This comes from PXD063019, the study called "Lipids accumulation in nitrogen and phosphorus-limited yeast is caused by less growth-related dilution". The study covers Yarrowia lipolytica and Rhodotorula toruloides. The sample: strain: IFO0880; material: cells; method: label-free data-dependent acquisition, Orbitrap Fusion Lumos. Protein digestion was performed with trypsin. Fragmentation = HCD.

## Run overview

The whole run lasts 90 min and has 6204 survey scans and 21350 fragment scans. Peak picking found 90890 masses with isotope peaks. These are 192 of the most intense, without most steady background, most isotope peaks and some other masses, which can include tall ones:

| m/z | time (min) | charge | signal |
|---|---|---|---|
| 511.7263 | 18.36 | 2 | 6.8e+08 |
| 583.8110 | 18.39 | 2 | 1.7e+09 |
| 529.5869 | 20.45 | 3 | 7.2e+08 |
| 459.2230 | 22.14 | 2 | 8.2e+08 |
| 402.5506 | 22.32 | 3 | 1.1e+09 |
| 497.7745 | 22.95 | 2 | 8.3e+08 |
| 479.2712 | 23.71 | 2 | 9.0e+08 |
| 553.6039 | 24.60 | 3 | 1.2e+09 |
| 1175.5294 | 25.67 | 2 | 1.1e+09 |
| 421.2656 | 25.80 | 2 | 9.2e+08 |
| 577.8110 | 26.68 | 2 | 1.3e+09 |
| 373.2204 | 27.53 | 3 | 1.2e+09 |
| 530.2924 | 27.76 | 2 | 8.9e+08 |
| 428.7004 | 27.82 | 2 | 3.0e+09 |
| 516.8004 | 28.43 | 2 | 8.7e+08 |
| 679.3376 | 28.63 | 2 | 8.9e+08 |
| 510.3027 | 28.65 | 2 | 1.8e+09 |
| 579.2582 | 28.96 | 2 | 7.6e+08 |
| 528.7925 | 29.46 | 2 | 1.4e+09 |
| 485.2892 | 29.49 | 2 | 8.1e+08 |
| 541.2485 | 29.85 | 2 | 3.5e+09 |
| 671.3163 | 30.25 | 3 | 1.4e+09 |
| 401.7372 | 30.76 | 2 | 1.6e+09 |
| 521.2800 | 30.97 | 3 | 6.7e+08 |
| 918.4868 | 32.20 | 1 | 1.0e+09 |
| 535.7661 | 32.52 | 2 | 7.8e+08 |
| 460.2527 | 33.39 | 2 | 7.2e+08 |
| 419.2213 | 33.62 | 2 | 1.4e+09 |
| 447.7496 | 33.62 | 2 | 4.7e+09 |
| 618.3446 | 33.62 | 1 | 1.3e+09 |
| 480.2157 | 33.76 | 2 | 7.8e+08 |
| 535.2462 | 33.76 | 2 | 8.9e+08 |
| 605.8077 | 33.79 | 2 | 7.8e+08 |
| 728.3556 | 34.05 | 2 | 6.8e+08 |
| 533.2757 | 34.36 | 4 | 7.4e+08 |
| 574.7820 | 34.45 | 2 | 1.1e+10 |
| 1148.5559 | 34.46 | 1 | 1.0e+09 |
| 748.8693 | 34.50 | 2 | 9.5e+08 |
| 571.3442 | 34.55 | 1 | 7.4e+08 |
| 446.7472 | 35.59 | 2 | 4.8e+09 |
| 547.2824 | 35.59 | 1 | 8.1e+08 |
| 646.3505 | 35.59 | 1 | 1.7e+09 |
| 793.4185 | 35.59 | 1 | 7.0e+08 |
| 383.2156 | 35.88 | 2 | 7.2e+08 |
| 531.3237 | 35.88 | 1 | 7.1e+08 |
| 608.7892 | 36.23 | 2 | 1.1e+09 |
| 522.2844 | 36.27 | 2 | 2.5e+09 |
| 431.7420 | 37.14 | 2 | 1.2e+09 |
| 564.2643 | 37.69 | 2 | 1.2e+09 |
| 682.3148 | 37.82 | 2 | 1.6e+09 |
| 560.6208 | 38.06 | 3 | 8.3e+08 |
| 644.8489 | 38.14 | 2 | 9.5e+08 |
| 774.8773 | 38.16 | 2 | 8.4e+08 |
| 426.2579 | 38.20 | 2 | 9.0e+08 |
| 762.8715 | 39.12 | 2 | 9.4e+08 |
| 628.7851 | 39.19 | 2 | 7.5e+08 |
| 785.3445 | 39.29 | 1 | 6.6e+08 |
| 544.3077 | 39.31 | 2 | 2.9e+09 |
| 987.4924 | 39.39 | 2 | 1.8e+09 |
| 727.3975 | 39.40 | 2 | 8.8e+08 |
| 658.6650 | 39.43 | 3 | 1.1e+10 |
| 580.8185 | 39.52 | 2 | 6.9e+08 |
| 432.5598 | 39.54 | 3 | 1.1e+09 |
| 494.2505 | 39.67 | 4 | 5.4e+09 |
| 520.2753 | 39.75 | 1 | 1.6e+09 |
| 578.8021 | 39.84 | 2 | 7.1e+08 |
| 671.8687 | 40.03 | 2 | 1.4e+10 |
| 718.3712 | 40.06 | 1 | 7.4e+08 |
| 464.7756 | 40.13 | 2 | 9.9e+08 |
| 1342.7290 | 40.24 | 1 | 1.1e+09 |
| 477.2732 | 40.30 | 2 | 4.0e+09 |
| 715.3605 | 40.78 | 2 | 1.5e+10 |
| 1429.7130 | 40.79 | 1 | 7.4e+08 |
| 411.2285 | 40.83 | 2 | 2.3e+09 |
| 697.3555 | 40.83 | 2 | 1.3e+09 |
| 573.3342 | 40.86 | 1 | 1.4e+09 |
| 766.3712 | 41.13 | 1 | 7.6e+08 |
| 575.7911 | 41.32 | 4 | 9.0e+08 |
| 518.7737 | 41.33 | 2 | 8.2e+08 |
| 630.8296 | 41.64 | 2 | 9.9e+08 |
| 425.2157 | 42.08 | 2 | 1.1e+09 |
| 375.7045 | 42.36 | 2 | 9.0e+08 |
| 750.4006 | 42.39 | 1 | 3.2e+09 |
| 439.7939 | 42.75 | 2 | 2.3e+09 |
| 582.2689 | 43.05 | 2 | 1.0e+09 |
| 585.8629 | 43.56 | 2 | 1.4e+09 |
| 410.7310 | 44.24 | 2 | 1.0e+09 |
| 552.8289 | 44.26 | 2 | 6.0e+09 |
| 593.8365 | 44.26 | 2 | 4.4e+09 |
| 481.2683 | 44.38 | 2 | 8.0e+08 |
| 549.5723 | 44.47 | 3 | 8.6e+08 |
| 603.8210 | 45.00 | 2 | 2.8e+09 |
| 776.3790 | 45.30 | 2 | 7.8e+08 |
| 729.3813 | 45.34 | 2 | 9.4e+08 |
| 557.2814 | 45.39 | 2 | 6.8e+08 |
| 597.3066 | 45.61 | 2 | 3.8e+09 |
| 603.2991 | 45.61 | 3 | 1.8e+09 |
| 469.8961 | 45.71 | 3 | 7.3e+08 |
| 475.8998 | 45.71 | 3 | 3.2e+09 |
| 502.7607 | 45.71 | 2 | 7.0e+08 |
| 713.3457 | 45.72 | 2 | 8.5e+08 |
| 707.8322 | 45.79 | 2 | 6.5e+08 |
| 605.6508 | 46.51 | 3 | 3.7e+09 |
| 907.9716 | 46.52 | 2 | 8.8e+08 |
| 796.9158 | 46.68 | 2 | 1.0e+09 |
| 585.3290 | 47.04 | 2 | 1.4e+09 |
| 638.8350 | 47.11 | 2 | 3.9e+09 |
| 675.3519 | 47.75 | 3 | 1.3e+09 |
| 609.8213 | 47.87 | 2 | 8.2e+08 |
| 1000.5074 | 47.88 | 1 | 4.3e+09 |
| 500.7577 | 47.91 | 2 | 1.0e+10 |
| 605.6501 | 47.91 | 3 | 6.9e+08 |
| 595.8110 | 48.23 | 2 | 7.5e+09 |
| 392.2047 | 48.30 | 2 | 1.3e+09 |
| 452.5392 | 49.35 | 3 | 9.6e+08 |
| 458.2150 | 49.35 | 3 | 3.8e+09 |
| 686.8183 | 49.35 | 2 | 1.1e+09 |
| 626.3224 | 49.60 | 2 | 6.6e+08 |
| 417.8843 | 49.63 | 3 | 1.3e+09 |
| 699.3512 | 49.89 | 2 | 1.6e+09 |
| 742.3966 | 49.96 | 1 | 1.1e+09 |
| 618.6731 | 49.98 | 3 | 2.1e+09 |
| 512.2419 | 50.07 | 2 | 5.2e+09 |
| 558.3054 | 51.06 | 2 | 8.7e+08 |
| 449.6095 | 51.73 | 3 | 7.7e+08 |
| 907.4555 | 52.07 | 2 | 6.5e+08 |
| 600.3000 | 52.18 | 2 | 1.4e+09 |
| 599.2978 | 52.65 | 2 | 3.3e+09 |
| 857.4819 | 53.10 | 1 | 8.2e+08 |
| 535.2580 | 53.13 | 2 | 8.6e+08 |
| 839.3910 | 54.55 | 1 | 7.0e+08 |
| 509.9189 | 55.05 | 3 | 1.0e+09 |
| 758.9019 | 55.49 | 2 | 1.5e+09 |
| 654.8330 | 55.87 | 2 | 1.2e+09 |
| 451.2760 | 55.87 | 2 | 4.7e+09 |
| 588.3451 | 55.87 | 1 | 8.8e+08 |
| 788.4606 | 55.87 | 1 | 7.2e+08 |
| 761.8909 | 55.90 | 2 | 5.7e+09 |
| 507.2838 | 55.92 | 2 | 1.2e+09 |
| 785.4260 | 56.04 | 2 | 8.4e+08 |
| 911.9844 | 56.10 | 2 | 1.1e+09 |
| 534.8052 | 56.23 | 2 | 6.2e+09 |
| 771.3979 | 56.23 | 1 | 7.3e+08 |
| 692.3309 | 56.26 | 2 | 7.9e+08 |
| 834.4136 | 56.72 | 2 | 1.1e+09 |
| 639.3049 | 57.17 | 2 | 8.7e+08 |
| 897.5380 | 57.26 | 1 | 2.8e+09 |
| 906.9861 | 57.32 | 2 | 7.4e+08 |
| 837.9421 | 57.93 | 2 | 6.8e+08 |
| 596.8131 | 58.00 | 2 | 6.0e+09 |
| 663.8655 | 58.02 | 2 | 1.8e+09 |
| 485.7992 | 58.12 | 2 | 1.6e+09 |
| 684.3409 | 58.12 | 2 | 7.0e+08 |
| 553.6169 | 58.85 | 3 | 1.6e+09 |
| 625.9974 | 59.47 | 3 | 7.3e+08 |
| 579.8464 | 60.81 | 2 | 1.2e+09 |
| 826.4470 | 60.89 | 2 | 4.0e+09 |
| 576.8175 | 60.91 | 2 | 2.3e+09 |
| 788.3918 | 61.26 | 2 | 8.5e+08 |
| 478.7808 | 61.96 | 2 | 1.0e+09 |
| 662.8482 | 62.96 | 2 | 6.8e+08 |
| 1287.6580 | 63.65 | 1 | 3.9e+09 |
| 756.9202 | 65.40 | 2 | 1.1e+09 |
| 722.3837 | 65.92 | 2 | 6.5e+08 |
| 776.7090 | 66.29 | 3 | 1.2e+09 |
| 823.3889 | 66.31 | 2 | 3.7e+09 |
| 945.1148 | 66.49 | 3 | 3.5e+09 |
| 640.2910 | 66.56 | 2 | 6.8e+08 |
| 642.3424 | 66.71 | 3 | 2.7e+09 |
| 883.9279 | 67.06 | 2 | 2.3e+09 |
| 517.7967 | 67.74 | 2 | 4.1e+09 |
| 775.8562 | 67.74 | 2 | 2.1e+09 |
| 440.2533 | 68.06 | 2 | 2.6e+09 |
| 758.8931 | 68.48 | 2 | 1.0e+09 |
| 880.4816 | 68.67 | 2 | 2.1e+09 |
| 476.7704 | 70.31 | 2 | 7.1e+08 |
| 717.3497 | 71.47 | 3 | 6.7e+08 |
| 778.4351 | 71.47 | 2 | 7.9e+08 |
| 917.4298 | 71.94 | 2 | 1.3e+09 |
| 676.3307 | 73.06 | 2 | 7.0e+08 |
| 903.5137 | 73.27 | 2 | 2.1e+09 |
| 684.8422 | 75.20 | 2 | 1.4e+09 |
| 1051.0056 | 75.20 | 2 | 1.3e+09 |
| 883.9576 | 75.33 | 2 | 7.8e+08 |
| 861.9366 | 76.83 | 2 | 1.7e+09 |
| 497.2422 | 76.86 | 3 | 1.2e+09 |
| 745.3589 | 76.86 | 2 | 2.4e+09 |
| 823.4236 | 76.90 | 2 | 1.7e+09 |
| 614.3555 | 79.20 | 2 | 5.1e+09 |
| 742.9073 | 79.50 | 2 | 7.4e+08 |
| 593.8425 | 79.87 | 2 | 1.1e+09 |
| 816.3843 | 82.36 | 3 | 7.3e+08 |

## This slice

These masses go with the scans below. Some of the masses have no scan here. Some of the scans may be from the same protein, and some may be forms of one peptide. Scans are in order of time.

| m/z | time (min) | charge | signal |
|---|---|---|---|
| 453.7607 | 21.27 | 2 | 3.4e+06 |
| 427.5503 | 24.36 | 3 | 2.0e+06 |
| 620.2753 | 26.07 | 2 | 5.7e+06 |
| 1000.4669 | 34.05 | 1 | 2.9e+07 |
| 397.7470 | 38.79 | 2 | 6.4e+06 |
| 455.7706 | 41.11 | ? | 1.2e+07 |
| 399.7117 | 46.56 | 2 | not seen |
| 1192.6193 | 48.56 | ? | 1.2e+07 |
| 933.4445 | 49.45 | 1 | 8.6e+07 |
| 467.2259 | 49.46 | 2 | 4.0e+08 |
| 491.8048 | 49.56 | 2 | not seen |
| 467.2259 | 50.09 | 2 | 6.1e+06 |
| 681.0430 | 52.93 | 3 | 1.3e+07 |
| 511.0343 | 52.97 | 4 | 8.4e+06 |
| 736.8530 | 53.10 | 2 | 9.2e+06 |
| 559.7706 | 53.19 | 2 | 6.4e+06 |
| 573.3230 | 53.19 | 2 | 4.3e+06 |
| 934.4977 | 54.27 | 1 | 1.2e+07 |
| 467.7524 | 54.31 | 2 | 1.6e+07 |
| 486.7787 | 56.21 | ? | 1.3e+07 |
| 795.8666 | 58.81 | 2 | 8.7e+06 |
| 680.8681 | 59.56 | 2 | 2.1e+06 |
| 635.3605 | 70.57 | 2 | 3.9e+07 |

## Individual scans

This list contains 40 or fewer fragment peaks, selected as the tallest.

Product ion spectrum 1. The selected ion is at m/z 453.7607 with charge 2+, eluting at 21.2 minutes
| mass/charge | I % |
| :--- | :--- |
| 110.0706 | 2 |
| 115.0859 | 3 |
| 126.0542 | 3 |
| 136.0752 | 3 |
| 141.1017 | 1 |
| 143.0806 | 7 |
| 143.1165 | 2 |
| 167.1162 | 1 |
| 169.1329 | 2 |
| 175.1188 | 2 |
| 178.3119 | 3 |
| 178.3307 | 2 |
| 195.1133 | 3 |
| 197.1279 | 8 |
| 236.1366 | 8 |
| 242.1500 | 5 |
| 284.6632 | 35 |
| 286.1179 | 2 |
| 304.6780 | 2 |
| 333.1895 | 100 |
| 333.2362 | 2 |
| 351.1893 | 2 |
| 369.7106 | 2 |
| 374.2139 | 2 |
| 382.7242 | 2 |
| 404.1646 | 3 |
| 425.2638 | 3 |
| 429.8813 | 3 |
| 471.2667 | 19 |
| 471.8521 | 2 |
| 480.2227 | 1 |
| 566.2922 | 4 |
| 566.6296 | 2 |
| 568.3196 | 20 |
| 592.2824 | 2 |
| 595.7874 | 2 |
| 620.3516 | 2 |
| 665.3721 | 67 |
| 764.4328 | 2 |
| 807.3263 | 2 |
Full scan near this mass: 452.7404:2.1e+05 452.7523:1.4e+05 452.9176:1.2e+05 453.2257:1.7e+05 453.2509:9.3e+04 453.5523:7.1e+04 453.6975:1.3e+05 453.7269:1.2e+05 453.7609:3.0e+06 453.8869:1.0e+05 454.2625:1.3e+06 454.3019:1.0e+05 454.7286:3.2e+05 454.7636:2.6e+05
Assignments: 175.1188 y1 +R, 374.2139 y4 +GAA, 471.2667 y5 +P, 236.1366 y5^2+, 568.3196 y6 +P, 284.6632 y6^2+, 665.3721 y7 +P, 333.1895 y7^2+, 764.4328 y8 +V, 382.7242 y8^2+, 143.0806 b2 +AA, 242.1500 b3 +V, 115.0859 a2, 167.1162 internal PP-28, 169.1329 internal VP-28, 195.1133 internal PP, 197.1279 internal VP
Peptide call: AAVPPPGAAR
How sure: confident

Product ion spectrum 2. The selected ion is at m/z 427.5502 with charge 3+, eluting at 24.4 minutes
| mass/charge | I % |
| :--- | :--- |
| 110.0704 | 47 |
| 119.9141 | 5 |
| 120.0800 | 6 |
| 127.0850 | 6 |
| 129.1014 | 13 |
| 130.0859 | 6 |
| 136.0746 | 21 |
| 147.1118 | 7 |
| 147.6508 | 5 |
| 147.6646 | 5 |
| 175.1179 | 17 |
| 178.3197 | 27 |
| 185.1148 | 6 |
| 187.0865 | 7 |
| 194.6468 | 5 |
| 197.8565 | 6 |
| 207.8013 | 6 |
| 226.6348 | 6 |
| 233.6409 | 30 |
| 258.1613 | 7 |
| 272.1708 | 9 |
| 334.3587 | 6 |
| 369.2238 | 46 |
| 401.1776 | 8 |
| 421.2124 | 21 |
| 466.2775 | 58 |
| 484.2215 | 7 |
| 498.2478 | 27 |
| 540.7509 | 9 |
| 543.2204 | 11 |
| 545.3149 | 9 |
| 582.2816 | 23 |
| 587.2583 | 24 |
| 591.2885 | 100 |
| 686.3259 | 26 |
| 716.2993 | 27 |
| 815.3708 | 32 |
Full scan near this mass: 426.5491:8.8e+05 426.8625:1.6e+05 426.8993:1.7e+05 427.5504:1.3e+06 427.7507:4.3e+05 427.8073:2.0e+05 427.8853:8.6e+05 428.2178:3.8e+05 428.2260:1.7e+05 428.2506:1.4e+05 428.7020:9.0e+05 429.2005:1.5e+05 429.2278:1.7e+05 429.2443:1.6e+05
Assignments: 175.1179 y1 +R, 272.1708 y2 +P, 369.2238 y3 +P, 185.1148 y3^2+, 466.2775 y4 +P, 233.6409 y4^2+, 498.2478 y8^2+, 591.2885 y9^2+ +W, 686.3259 b5, 815.3708 b6 +E, 582.2816 y9-18^2+, 258.1613 a2, 401.1776 internal RED, 587.2583 internal WRED
Peptide call: VWREDEPPPR
How sure: confident

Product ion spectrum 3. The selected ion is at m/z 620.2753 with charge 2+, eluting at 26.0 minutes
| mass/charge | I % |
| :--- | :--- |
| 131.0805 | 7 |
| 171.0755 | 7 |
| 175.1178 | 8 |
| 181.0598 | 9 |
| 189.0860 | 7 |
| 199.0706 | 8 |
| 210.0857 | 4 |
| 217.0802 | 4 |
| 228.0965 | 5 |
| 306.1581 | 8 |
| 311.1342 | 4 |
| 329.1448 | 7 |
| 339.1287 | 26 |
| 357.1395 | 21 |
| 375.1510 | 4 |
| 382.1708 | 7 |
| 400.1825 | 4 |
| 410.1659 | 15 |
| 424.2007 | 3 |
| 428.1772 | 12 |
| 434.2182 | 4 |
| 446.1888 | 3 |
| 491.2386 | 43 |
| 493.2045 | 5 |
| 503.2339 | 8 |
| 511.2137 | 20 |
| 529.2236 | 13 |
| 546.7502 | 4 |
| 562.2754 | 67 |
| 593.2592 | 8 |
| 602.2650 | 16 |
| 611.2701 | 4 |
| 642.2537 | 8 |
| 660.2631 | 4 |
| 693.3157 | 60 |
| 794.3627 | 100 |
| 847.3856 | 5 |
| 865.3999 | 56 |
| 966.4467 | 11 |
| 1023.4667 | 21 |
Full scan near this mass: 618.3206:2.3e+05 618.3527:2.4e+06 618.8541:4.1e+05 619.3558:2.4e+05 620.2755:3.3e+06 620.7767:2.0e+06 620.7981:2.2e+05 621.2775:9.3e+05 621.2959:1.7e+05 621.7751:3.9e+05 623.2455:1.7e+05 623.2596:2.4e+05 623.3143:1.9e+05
Assignments: 175.1178 y1 +R, 306.1581 y2 +M, 434.2182 y3 +Q, 491.2386 y4 +G, 562.2754 y5 +A, 693.3157 y6 +M, 794.3627 y7 +T, 865.3999 y8 +A, 966.4467 y9 +T, 1023.4667 y10 +G, 217.0802 b2 +ES, 375.1510 b4 +GT, 446.1888 b5 +A, 847.3856 y8-18, 424.2007 y8-18^2+, 503.2339 y10-18^2+, 546.7502 y11-18^2+, 199.0706 b2-18, 357.1395 b4-18, 428.1772 b5-18, 529.2236 b6-18, 660.2631 b7-18, 189.0860 a2, 611.2701 parent-18^2+
Peptide call: ESGTATMAGQMR
How sure: confident

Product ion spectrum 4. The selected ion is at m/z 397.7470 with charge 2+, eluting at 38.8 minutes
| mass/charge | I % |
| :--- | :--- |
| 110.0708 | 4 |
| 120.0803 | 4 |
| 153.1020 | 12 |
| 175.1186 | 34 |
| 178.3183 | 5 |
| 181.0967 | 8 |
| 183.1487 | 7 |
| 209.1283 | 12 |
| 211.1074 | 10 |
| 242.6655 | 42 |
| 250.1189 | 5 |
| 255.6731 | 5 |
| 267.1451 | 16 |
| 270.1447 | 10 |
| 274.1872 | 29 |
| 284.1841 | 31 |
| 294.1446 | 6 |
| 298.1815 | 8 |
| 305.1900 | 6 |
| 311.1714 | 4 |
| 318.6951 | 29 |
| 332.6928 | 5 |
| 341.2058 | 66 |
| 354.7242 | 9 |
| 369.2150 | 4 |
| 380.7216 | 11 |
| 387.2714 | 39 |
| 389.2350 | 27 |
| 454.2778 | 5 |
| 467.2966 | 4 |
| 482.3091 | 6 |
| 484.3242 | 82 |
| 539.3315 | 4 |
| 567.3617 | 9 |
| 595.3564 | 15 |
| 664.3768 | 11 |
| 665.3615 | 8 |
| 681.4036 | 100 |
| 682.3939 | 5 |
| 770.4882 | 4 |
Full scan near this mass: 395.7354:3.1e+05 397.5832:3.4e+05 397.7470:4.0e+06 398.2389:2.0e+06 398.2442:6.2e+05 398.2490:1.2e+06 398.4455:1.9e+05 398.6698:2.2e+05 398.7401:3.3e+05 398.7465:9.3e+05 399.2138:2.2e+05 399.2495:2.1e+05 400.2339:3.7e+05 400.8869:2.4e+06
Assignments: 175.1186 y1 +R, 274.1872 y2 +V, 387.2714 y3 +L, 484.3242 y4 +P, 242.6655 y4^2+, 567.3617 y5 +T[-18.0106], 284.1841 y5^2+, 681.4036 y6 +N, 341.2058 y6^2+, 311.1714 b3 +LNT[-18.0106], 467.2966 y4-17, 664.3768 y6-17, 332.6928 y6-17^2+, 211.1074 b2-17, 294.1446 b3-17, 389.2350 parent-17^2+, 153.1020 internal T[-18.0106]P-28, 181.0967 internal T[-18.0106]P
Peptide call: LNT[-18.0106]PLVR
How sure: probable

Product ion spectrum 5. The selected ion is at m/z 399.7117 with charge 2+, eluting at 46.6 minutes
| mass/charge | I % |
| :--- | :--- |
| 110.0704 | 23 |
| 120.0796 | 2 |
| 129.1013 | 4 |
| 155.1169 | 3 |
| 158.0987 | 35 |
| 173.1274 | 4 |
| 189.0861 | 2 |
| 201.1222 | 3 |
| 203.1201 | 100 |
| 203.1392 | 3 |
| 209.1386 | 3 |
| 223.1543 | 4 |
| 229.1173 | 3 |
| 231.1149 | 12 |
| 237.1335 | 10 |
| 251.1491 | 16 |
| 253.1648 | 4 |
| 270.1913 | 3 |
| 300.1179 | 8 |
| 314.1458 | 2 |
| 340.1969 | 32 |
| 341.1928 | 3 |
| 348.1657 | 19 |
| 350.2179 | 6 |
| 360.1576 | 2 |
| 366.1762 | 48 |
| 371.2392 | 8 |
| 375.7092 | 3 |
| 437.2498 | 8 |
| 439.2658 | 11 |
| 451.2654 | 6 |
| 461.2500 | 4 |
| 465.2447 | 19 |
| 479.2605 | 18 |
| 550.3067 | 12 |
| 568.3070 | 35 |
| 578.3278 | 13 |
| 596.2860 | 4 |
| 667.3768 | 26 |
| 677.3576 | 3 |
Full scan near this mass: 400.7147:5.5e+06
Assignments: 203.1392 y2 +LA, 340.1969 y3 +H, 439.2658 y4 +V, 568.3070 y5 +E, 667.3768 y6 +V, 231.1149 b2 +MV, 360.1576 b3 +E, 596.2860 b5 +VH, 203.1201 a2, 201.1222 internal VE-28, 209.1386 internal VH-28, 223.1543 internal HL-28, 229.1173 internal VE, 237.1335 internal VH, 251.1491 internal HL, 348.1657 internal EVH-18, 350.2179 internal VHL, 366.1762 internal EVH, 465.2447 internal VEVH, 479.2605 internal EVHL, 110.0704 immonium H
Peptide call: MVEVHLA
How sure: confident

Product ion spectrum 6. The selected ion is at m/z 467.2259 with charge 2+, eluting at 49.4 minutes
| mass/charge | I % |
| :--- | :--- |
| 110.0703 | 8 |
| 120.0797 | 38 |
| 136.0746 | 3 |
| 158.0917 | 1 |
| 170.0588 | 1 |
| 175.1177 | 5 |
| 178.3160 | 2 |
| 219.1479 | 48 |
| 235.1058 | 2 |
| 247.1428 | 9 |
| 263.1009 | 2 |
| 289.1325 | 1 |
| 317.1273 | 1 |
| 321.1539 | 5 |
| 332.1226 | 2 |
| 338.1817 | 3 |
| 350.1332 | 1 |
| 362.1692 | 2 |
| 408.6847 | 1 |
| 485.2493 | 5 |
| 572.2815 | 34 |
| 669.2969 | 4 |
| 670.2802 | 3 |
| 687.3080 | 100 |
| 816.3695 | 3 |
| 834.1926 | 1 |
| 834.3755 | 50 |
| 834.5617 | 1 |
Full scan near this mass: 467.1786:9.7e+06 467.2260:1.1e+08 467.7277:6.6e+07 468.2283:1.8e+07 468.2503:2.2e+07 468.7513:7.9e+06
Assignments: 175.1177 y1 +R, 338.1817 y2 +Y, 485.2493 y3 +F, 572.2815 y4 +S, 687.3080 y5 +D, 834.3755 y6 +F, 247.1428 b2 +VF, 362.1692 b3 +D, 158.0917 y1-17, 321.1539 y2-17, 669.2969 y5-18, 670.2802 y5-17, 816.3695 y6-18, 408.6847 y6-18^2+, 219.1479 a2, 235.1058 internal SF, 263.1009 internal FD, 332.1226 internal FDS-18, 350.1332 internal FDS, 120.0797 immonium F, 136.0746 immonium Y
Peptide call: VFDSFYR
How sure: confident

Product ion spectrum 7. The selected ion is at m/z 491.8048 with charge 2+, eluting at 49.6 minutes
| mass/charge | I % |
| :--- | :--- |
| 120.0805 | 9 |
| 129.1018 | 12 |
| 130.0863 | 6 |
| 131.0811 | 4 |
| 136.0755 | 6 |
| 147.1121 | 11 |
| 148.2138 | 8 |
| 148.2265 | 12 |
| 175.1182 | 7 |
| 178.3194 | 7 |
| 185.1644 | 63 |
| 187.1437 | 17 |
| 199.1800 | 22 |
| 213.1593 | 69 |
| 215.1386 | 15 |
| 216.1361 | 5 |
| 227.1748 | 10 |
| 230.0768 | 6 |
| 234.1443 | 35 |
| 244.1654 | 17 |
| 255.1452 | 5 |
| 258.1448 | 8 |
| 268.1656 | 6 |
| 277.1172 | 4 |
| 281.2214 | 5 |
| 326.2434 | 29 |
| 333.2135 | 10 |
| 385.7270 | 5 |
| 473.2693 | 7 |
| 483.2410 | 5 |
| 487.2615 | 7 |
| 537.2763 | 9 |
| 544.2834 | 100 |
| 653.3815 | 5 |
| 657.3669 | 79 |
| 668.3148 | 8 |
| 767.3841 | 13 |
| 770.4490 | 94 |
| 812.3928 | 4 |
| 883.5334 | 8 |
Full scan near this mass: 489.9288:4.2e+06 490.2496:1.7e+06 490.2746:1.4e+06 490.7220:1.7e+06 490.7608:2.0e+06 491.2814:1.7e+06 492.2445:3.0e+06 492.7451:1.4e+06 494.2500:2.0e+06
Assignments: 175.1182 y1 +R, 487.2615 y4 +TNP, 544.2834 y5 +G, 657.3669 y6 +I, 770.4490 y7 +L, 385.7270 y7^2+, 883.5334 y8 +L, 213.1593 b2 +VL, 326.2434 b3 +L, 255.1452 y2-17, 185.1644 a2, 199.1800 internal LL-28, 227.1748 internal LL
Peptide call: VLLIGTNPR
How sure: confident

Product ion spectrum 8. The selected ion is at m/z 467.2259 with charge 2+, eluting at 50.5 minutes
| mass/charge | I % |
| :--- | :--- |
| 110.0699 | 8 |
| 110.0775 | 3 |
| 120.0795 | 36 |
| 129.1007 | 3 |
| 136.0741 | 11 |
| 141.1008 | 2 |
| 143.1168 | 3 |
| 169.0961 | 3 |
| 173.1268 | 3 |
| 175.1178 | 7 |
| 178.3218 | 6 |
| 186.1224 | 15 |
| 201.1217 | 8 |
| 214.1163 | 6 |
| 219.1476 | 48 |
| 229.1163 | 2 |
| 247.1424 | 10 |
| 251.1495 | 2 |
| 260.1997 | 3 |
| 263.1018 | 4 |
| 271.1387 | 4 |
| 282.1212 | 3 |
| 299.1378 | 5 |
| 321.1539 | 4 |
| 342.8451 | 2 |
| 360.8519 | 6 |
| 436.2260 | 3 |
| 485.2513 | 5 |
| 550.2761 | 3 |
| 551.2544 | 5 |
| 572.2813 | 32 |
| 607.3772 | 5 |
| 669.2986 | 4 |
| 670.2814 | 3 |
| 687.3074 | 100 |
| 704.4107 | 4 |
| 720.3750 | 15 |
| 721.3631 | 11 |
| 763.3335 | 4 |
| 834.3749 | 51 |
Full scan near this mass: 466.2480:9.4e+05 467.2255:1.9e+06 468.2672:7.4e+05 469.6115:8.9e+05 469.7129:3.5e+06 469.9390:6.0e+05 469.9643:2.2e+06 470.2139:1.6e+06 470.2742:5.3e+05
Same precursor as scan 6. Shared peaks include that scan's b2, y1, y3, y4, y5 and y6.
Assignments: 175.1178 y1 +R, 485.2513 y3 +FY, 572.2813 y4 +S, 687.3074 y5 +D, 834.3749 y6 +F, 247.1424 b2 +VF, 321.1539 y2-17, 669.2986 y5-18, 670.2814 y5-17, 219.1476 a2, 263.1018 internal FD, 120.0795 immonium F, 136.0741 immonium Y
Peptide call: VFDSFYR
How sure: confident

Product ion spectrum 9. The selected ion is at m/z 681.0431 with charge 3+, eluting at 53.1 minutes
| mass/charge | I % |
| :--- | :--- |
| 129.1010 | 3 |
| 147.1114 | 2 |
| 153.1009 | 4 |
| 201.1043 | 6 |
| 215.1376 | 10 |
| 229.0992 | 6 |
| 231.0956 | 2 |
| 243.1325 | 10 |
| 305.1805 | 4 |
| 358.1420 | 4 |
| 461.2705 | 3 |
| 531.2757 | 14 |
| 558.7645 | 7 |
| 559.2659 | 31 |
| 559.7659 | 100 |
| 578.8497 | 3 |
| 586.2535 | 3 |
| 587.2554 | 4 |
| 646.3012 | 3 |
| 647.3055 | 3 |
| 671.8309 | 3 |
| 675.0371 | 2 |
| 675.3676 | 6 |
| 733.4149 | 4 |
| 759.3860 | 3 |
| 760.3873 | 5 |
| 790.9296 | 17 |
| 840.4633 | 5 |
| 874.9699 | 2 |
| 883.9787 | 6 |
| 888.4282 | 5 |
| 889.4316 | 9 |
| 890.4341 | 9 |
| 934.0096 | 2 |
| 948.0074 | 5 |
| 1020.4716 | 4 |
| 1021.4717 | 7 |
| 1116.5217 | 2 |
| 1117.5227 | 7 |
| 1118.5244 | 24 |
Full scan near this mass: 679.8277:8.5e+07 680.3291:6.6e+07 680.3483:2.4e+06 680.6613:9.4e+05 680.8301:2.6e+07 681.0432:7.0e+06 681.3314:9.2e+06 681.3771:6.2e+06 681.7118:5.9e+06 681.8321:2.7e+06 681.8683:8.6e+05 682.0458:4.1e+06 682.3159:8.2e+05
Assignments: 147.1114 y1 +K, 461.2705 y4 +VSQ, 578.8497 b10^2+, 733.4149 b13^2+ +PPD, 790.9296 b14^2+ +D, 840.4633 b15^2+ +V, 883.9787 b16^2+ +S, 948.0074 b17^2+ +Q, 129.1010 y1-18, 559.2659 y5-17, 934.0096 y17-18^2+, 874.9699 b16-18^2+, 675.0371 parent-18^3+, 675.3676 parent-17^3+
Peptide call: RLLTFAQAVRPPDDVSQK
How sure: probable
Further peaks fit a co-eluting peptide: LEPMELDPETGK/2 at m/z 679.83, with 243.1325 b2, 305.1805 y3, 531.2757 y5, 646.3012 y6, 759.3860 y7, 888.4282 y8, 1116.5217 y10

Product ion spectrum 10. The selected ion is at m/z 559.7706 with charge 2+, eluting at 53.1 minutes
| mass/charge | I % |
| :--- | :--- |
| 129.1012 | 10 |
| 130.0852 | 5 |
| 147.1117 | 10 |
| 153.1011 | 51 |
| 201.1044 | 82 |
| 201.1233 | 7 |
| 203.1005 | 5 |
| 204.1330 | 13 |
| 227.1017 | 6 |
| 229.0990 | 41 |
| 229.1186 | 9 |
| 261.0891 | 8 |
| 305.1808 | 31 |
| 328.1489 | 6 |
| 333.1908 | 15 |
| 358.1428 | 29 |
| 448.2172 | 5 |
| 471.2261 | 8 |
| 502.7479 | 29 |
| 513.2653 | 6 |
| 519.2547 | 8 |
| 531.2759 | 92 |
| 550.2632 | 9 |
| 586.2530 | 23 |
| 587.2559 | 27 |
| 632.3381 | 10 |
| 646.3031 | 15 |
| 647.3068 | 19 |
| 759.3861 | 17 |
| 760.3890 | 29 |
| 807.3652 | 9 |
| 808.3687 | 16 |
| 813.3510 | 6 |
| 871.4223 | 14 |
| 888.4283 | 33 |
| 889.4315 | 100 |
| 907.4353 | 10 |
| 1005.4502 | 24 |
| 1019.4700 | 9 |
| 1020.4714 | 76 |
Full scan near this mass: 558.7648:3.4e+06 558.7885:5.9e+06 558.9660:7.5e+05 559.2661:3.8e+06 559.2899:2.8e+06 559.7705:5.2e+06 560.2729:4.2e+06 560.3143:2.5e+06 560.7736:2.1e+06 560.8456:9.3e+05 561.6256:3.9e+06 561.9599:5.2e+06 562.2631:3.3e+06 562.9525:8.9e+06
Assignments: 147.1117 y1 +K, 333.1908 y2 +W, 448.2172 y3 +D, 519.2547 y4 +A, 632.3381 y5 +L, 1005.4502 y8 +DEE, 229.1186 b2 +LD, 129.1012 y1-18, 130.0852 y1-17, 201.1233 a2
Peptide call: LDEELADWK
How sure: probable

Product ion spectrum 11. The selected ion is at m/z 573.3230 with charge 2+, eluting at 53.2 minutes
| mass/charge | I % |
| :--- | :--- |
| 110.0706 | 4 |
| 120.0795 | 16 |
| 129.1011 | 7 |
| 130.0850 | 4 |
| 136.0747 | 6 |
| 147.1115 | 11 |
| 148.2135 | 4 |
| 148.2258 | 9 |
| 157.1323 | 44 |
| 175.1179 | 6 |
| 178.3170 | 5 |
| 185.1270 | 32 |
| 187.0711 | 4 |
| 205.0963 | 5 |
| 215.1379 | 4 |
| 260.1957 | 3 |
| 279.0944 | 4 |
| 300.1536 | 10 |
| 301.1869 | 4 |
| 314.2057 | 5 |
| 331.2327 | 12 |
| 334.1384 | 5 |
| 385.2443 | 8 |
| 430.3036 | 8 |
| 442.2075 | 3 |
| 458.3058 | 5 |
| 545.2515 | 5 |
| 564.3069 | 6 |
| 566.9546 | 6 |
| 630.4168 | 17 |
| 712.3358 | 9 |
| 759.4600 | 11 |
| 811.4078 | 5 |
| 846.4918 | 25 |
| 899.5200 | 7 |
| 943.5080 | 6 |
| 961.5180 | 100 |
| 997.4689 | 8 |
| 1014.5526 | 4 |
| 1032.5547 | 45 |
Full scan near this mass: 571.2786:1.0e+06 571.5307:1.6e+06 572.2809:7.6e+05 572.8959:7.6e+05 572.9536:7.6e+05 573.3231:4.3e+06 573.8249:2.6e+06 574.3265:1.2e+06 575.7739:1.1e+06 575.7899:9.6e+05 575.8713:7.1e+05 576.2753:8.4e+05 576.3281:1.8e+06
Assignments: 147.1115 y1 +K, 260.1957 y2 +L, 331.2327 y3 +A, 430.3036 y4 +V, 630.4168 y6 +SL, 759.4600 y7 +E, 846.4918 y8 +S, 961.5180 y9 +D, 1032.5547 y10 +A, 185.1270 b2 +LA, 300.1536 b3 +D, 129.1011 y1-18, 130.0850 y1-17, 314.2057 y3-17, 943.5080 y9-18, 1014.5526 y10-18, 157.1323 a2, 187.0711 internal AD
Peptide call: LADSESLVALK
How sure: confident

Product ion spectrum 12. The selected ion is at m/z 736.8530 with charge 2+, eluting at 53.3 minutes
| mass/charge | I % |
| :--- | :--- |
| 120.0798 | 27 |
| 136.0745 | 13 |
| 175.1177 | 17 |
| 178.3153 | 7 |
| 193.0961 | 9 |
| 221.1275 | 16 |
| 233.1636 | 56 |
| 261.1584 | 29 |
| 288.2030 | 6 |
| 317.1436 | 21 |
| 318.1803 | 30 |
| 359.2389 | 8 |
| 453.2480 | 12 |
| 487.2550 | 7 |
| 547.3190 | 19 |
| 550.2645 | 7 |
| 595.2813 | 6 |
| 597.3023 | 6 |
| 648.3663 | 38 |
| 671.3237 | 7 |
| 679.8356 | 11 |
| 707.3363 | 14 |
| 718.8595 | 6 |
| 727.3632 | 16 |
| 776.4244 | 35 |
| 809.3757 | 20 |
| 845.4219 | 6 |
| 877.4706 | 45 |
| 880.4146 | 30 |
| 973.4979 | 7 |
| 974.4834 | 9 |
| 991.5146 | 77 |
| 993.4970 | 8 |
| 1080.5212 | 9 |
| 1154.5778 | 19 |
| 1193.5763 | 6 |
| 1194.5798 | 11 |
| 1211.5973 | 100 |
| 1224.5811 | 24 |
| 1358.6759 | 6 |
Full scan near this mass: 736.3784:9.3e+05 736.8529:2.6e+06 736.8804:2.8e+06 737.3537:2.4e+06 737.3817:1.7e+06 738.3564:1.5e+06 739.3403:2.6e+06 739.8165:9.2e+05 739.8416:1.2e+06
Assignments: 175.1177 y1 +R, 809.3757 y7, 880.4146 y8 +A, 993.4970 y9 +I, 1080.5212 y10 +S, 1224.5811 y12 +GS, 221.1275 a2, 120.0798 immonium F, 136.0745 immonium Y
Peptide call: TFGSSIAGVEYADR
How sure: probable

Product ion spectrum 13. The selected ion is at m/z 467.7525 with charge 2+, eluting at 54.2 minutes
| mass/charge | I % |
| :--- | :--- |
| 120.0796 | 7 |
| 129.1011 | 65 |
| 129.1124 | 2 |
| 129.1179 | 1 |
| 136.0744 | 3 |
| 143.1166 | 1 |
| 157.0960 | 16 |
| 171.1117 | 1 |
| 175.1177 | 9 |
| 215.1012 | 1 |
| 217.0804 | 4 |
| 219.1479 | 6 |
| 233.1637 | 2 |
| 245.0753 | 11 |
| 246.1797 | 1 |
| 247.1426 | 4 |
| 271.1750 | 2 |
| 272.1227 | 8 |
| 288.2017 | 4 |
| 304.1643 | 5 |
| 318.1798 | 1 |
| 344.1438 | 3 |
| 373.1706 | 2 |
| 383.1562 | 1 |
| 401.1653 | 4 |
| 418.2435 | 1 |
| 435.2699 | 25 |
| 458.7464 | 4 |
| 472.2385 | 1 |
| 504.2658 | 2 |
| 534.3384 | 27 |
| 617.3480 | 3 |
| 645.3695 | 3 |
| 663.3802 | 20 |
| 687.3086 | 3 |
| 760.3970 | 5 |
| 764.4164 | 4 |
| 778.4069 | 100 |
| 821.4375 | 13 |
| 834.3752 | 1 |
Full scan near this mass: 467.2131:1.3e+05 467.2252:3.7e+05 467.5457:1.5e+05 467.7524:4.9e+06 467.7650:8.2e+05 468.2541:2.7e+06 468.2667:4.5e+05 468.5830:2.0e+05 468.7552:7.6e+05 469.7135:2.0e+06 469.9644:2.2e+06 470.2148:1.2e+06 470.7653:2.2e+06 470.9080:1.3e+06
Assignments: 175.1177 y1 +R, 288.2017 y2 +L, 435.2699 y3 +F, 534.3384 y4 +V, 663.3802 y5 +E, 778.4069 y6 +D, 157.0960 b2 +GV, 272.1227 b3 +D, 401.1653 b4 +E, 271.1750 y2-17, 418.2435 y3-17, 645.3695 y5-18, 383.1562 b4-18, 129.1011 a2, 373.1706 a4, 458.7464 parent-18^2+, 215.1012 internal VD, 217.0804 internal DE-28, 219.1479 internal VF-28, 245.0753 internal DE, 247.1426 internal VF, 344.1438 internal VDE, 120.0796 immonium F, 129.1124 immonium R
Peptide call: GVDEVFLR
How sure: confident

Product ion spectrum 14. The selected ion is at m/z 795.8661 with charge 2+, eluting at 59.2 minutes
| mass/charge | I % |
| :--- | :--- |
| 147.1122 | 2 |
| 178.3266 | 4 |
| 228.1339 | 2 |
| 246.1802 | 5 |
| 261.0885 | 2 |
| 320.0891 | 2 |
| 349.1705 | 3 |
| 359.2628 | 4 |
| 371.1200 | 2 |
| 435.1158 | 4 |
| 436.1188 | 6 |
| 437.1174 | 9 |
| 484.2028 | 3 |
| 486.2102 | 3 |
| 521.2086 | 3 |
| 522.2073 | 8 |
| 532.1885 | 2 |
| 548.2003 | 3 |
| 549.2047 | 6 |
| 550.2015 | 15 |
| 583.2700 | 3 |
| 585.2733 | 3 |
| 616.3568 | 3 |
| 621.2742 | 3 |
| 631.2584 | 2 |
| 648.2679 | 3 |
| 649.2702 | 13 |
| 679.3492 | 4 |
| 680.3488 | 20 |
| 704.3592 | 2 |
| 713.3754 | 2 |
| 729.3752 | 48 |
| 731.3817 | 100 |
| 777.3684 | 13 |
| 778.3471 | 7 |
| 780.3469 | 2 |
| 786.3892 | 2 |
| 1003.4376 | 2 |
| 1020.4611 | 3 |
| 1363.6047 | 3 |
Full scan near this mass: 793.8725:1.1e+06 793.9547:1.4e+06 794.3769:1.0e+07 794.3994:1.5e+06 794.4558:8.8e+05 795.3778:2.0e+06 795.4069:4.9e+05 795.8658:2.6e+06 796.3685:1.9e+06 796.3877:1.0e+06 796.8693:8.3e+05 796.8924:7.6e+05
Assignments: 147.1122 y1 +K, 349.1705 y3 +SD, 777.3684 y6 +EWI, 1020.4611 y8 +NE, 1363.6047 y11 +DDI, 228.1339 b2 +LN, 1003.4376 y8-17
Peptide call: LNDDINEEWISDK
How sure: probable

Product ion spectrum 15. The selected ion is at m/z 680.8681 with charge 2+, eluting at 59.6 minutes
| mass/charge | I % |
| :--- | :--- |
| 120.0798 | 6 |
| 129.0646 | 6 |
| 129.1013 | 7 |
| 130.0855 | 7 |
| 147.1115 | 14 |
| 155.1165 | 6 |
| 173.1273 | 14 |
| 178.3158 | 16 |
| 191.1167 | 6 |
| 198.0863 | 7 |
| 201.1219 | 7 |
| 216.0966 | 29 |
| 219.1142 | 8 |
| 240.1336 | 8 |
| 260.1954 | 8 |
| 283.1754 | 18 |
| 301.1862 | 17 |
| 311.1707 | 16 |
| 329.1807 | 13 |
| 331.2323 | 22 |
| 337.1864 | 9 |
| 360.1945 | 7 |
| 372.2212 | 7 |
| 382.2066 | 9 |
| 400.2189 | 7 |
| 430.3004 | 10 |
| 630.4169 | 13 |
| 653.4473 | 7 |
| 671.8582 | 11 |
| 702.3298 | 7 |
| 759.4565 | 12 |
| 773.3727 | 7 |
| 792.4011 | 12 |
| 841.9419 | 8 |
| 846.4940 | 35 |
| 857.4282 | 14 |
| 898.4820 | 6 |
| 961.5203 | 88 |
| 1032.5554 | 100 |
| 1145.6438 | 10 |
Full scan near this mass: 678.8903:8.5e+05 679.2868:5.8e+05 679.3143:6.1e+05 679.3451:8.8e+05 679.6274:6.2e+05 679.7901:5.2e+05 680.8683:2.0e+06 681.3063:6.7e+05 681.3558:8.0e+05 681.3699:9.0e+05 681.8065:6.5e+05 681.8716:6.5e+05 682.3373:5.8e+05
Compared with scan 11, this peptide measures about 215.09 Da heavier. Shared peaks include scan 11's y2, y3, y4, y6, y7, y8, y9 and y10. Moved by the same mass: scan 11's b2 to 400.2189 (b5 here).
Assignments: 147.1115 y1 +K, 260.1954 y2 +L, 331.2323 y3 +A, 430.3004 y4 +V, 630.4169 y6 +SL, 759.4565 y7 +E, 846.4940 y8 +S, 961.5203 y9 +D, 1032.5554 y10 +A, 1145.6438 y11 +L, 129.0646 b2 +AG, 216.0966 b3 +S, 329.1807 b4 +L, 400.2189 b5 +A, 129.1013 y1-18, 130.0855 y1-17, 198.0863 b3-18, 311.1707 b4-18, 382.2066 b5-18, 301.1862 a4, 372.2212 a5, 671.8582 parent-18^2+, 173.1273 internal SL-28, 201.1219 internal SL
Peptide call: AGSLADSESLVALK
How sure: confident

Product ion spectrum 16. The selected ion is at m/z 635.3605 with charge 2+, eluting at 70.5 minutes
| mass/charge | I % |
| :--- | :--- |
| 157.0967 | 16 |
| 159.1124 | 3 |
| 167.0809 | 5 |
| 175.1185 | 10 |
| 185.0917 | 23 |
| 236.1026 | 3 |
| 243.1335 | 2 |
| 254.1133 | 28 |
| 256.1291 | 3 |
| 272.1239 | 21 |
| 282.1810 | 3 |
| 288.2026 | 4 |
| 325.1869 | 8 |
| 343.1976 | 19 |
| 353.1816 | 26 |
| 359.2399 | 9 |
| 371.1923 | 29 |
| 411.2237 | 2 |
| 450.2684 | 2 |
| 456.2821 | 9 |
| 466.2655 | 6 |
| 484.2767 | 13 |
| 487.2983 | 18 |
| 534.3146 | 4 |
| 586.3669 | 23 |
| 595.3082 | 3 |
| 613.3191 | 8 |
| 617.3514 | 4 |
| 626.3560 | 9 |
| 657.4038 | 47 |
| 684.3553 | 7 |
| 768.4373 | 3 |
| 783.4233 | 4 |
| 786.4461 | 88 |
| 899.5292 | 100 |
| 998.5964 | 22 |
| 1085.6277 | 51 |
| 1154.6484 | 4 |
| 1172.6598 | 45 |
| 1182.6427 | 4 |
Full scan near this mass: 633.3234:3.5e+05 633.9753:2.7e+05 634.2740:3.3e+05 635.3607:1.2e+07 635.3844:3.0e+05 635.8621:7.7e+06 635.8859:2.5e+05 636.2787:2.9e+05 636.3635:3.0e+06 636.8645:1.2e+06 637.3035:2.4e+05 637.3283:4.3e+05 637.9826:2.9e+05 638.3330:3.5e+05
Assignments: 175.1185 y1 +R, 288.2026 y2 +L, 359.2399 y3 +A, 487.2983 y4 +Q, 586.3669 y5 +V, 657.4038 y6 +A, 786.4461 y7 +E, 899.5292 y8 +L, 450.2684 y8^2+, 998.5964 y9 +V, 1085.6277 y10 +S, 1172.6598 y11 +S, 185.0917 b2 +PS, 272.1239 b3 +S, 371.1923 b4 +V, 484.2767 b5 +L, 613.3191 b6 +E, 684.3553 b7 +A, 783.4233 b8 +V, 768.4373 y7-18, 534.3146 y10-18^2+, 1154.6484 y11-18, 167.0809 b2-18, 254.1133 b3-18, 353.1816 b4-18, 466.2655 b5-18, 595.3082 b6-18, 157.0967 a2, 343.1976 a4, 456.2821 a5, 626.3560 parent-18^2+, 243.1335 internal LE
Peptide call: PSSVLEAVQALR
How sure: confident

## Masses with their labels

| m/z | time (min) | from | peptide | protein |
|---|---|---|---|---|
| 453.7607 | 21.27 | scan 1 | AAVPPPGAAR | NADH-ubiquinone oxidoreductase 78 kDa subunit, mitochondrial (A0A0K3CAL9) |
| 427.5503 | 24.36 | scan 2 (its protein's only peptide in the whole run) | VWREDEPPPR | WD40-repeat-containing domain protein (A0A2S9ZWD0) (rests on one peptide) |
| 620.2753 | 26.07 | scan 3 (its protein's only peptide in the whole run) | ESGTATMAGQMR | Fe2OG dioxygenase domain-containing protein (A0A0K3C7M7) (rests on one peptide) |
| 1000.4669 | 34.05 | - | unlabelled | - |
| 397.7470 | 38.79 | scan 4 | LNT[-18.0106]PLVR | NADH-ubiquinone oxidoreductase 78 kDa subunit, mitochondrial (A0A0K3CAL9) |
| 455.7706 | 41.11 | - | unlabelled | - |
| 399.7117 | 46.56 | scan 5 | MVEVHLA | Uncharacterized protein (A0A0K3C7L4) |
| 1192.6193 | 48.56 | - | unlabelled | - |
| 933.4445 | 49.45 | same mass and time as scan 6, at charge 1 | VFDSFYR | NADH-ubiquinone oxidoreductase 78 kDa subunit, mitochondrial (A0A0K3CAL9) |
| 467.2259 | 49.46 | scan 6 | VFDSFYR | NADH-ubiquinone oxidoreductase 78 kDa subunit, mitochondrial (A0A0K3CAL9) |
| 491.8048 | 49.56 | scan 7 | VLLIGTNPR | NADH-ubiquinone oxidoreductase 78 kDa subunit, mitochondrial (A0A0K3CAL9) |
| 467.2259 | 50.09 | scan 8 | VFDSFYR | NADH-ubiquinone oxidoreductase 78 kDa subunit, mitochondrial (A0A0K3CAL9) |
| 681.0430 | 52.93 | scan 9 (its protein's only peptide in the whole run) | RLLTFAQAVRPPDDVSQK | Pre-mRNA-splicing factor 18 (A0A2S9ZXU8) (rests on one peptide) |
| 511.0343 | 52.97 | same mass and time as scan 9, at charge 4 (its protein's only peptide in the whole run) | RLLTFAQAVRPPDDVSQK | Pre-mRNA-splicing factor 18 (A0A2S9ZXU8) (rests on one peptide) |
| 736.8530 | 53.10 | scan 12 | TFGSSIAGVEYADR | NADH-ubiquinone oxidoreductase 78 kDa subunit, mitochondrial (A0A0K3CAL9) |
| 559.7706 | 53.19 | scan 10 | LDEELADWK | Programmed cell death protein 2, C-terminal putative domain-domain containing protein (A0A2T0AJE9) |
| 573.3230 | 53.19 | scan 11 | LADSESLVALK | NADH-ubiquinone oxidoreductase 78 kDa subunit, mitochondrial (A0A0K3CAL9) |
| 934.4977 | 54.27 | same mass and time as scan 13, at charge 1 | GVDEVFLR | Programmed cell death protein 2, C-terminal putative domain-domain containing protein (A0A2T0AJE9) |
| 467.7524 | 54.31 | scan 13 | GVDEVFLR | Programmed cell death protein 2, C-terminal putative domain-domain containing protein (A0A2T0AJE9) |
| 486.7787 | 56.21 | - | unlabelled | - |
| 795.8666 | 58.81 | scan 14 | LNDDINEEWISDK | NADH-ubiquinone oxidoreductase 78 kDa subunit, mitochondrial (A0A0K3CAL9) |
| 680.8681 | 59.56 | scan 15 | AGSLADSESLVALK | NADH-ubiquinone oxidoreductase 78 kDa subunit, mitochondrial (A0A0K3CAL9) |
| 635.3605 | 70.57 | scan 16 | PSSVLEAVQALR | NADH-ubiquinone oxidoreductase 78 kDa subunit, mitochondrial (A0A0K3CAL9) |

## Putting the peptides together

- Scans 1, 4, 6, 7, 8, 11, 12, 14, 15 and 16: 9 peptides of NADH-ubiquinone oxidoreductase 78 kDa subunit, mitochondrial (FGENESH: predicted gene_3.235, A0A0K3CAL9). These scans cover residues 308-320, 333-339, 374-387, 420-442, 639-648, 693-704 and 727-733 of its 778 residues.
- Scans 10 and 13: 2 peptides of Programmed cell death protein 2, C-terminal putative domain-domain containing protein (AAT19DRAFT_9205, A0A2T0AJE9). These scans cover residues 65-73 and 391-398 of its 520 residues.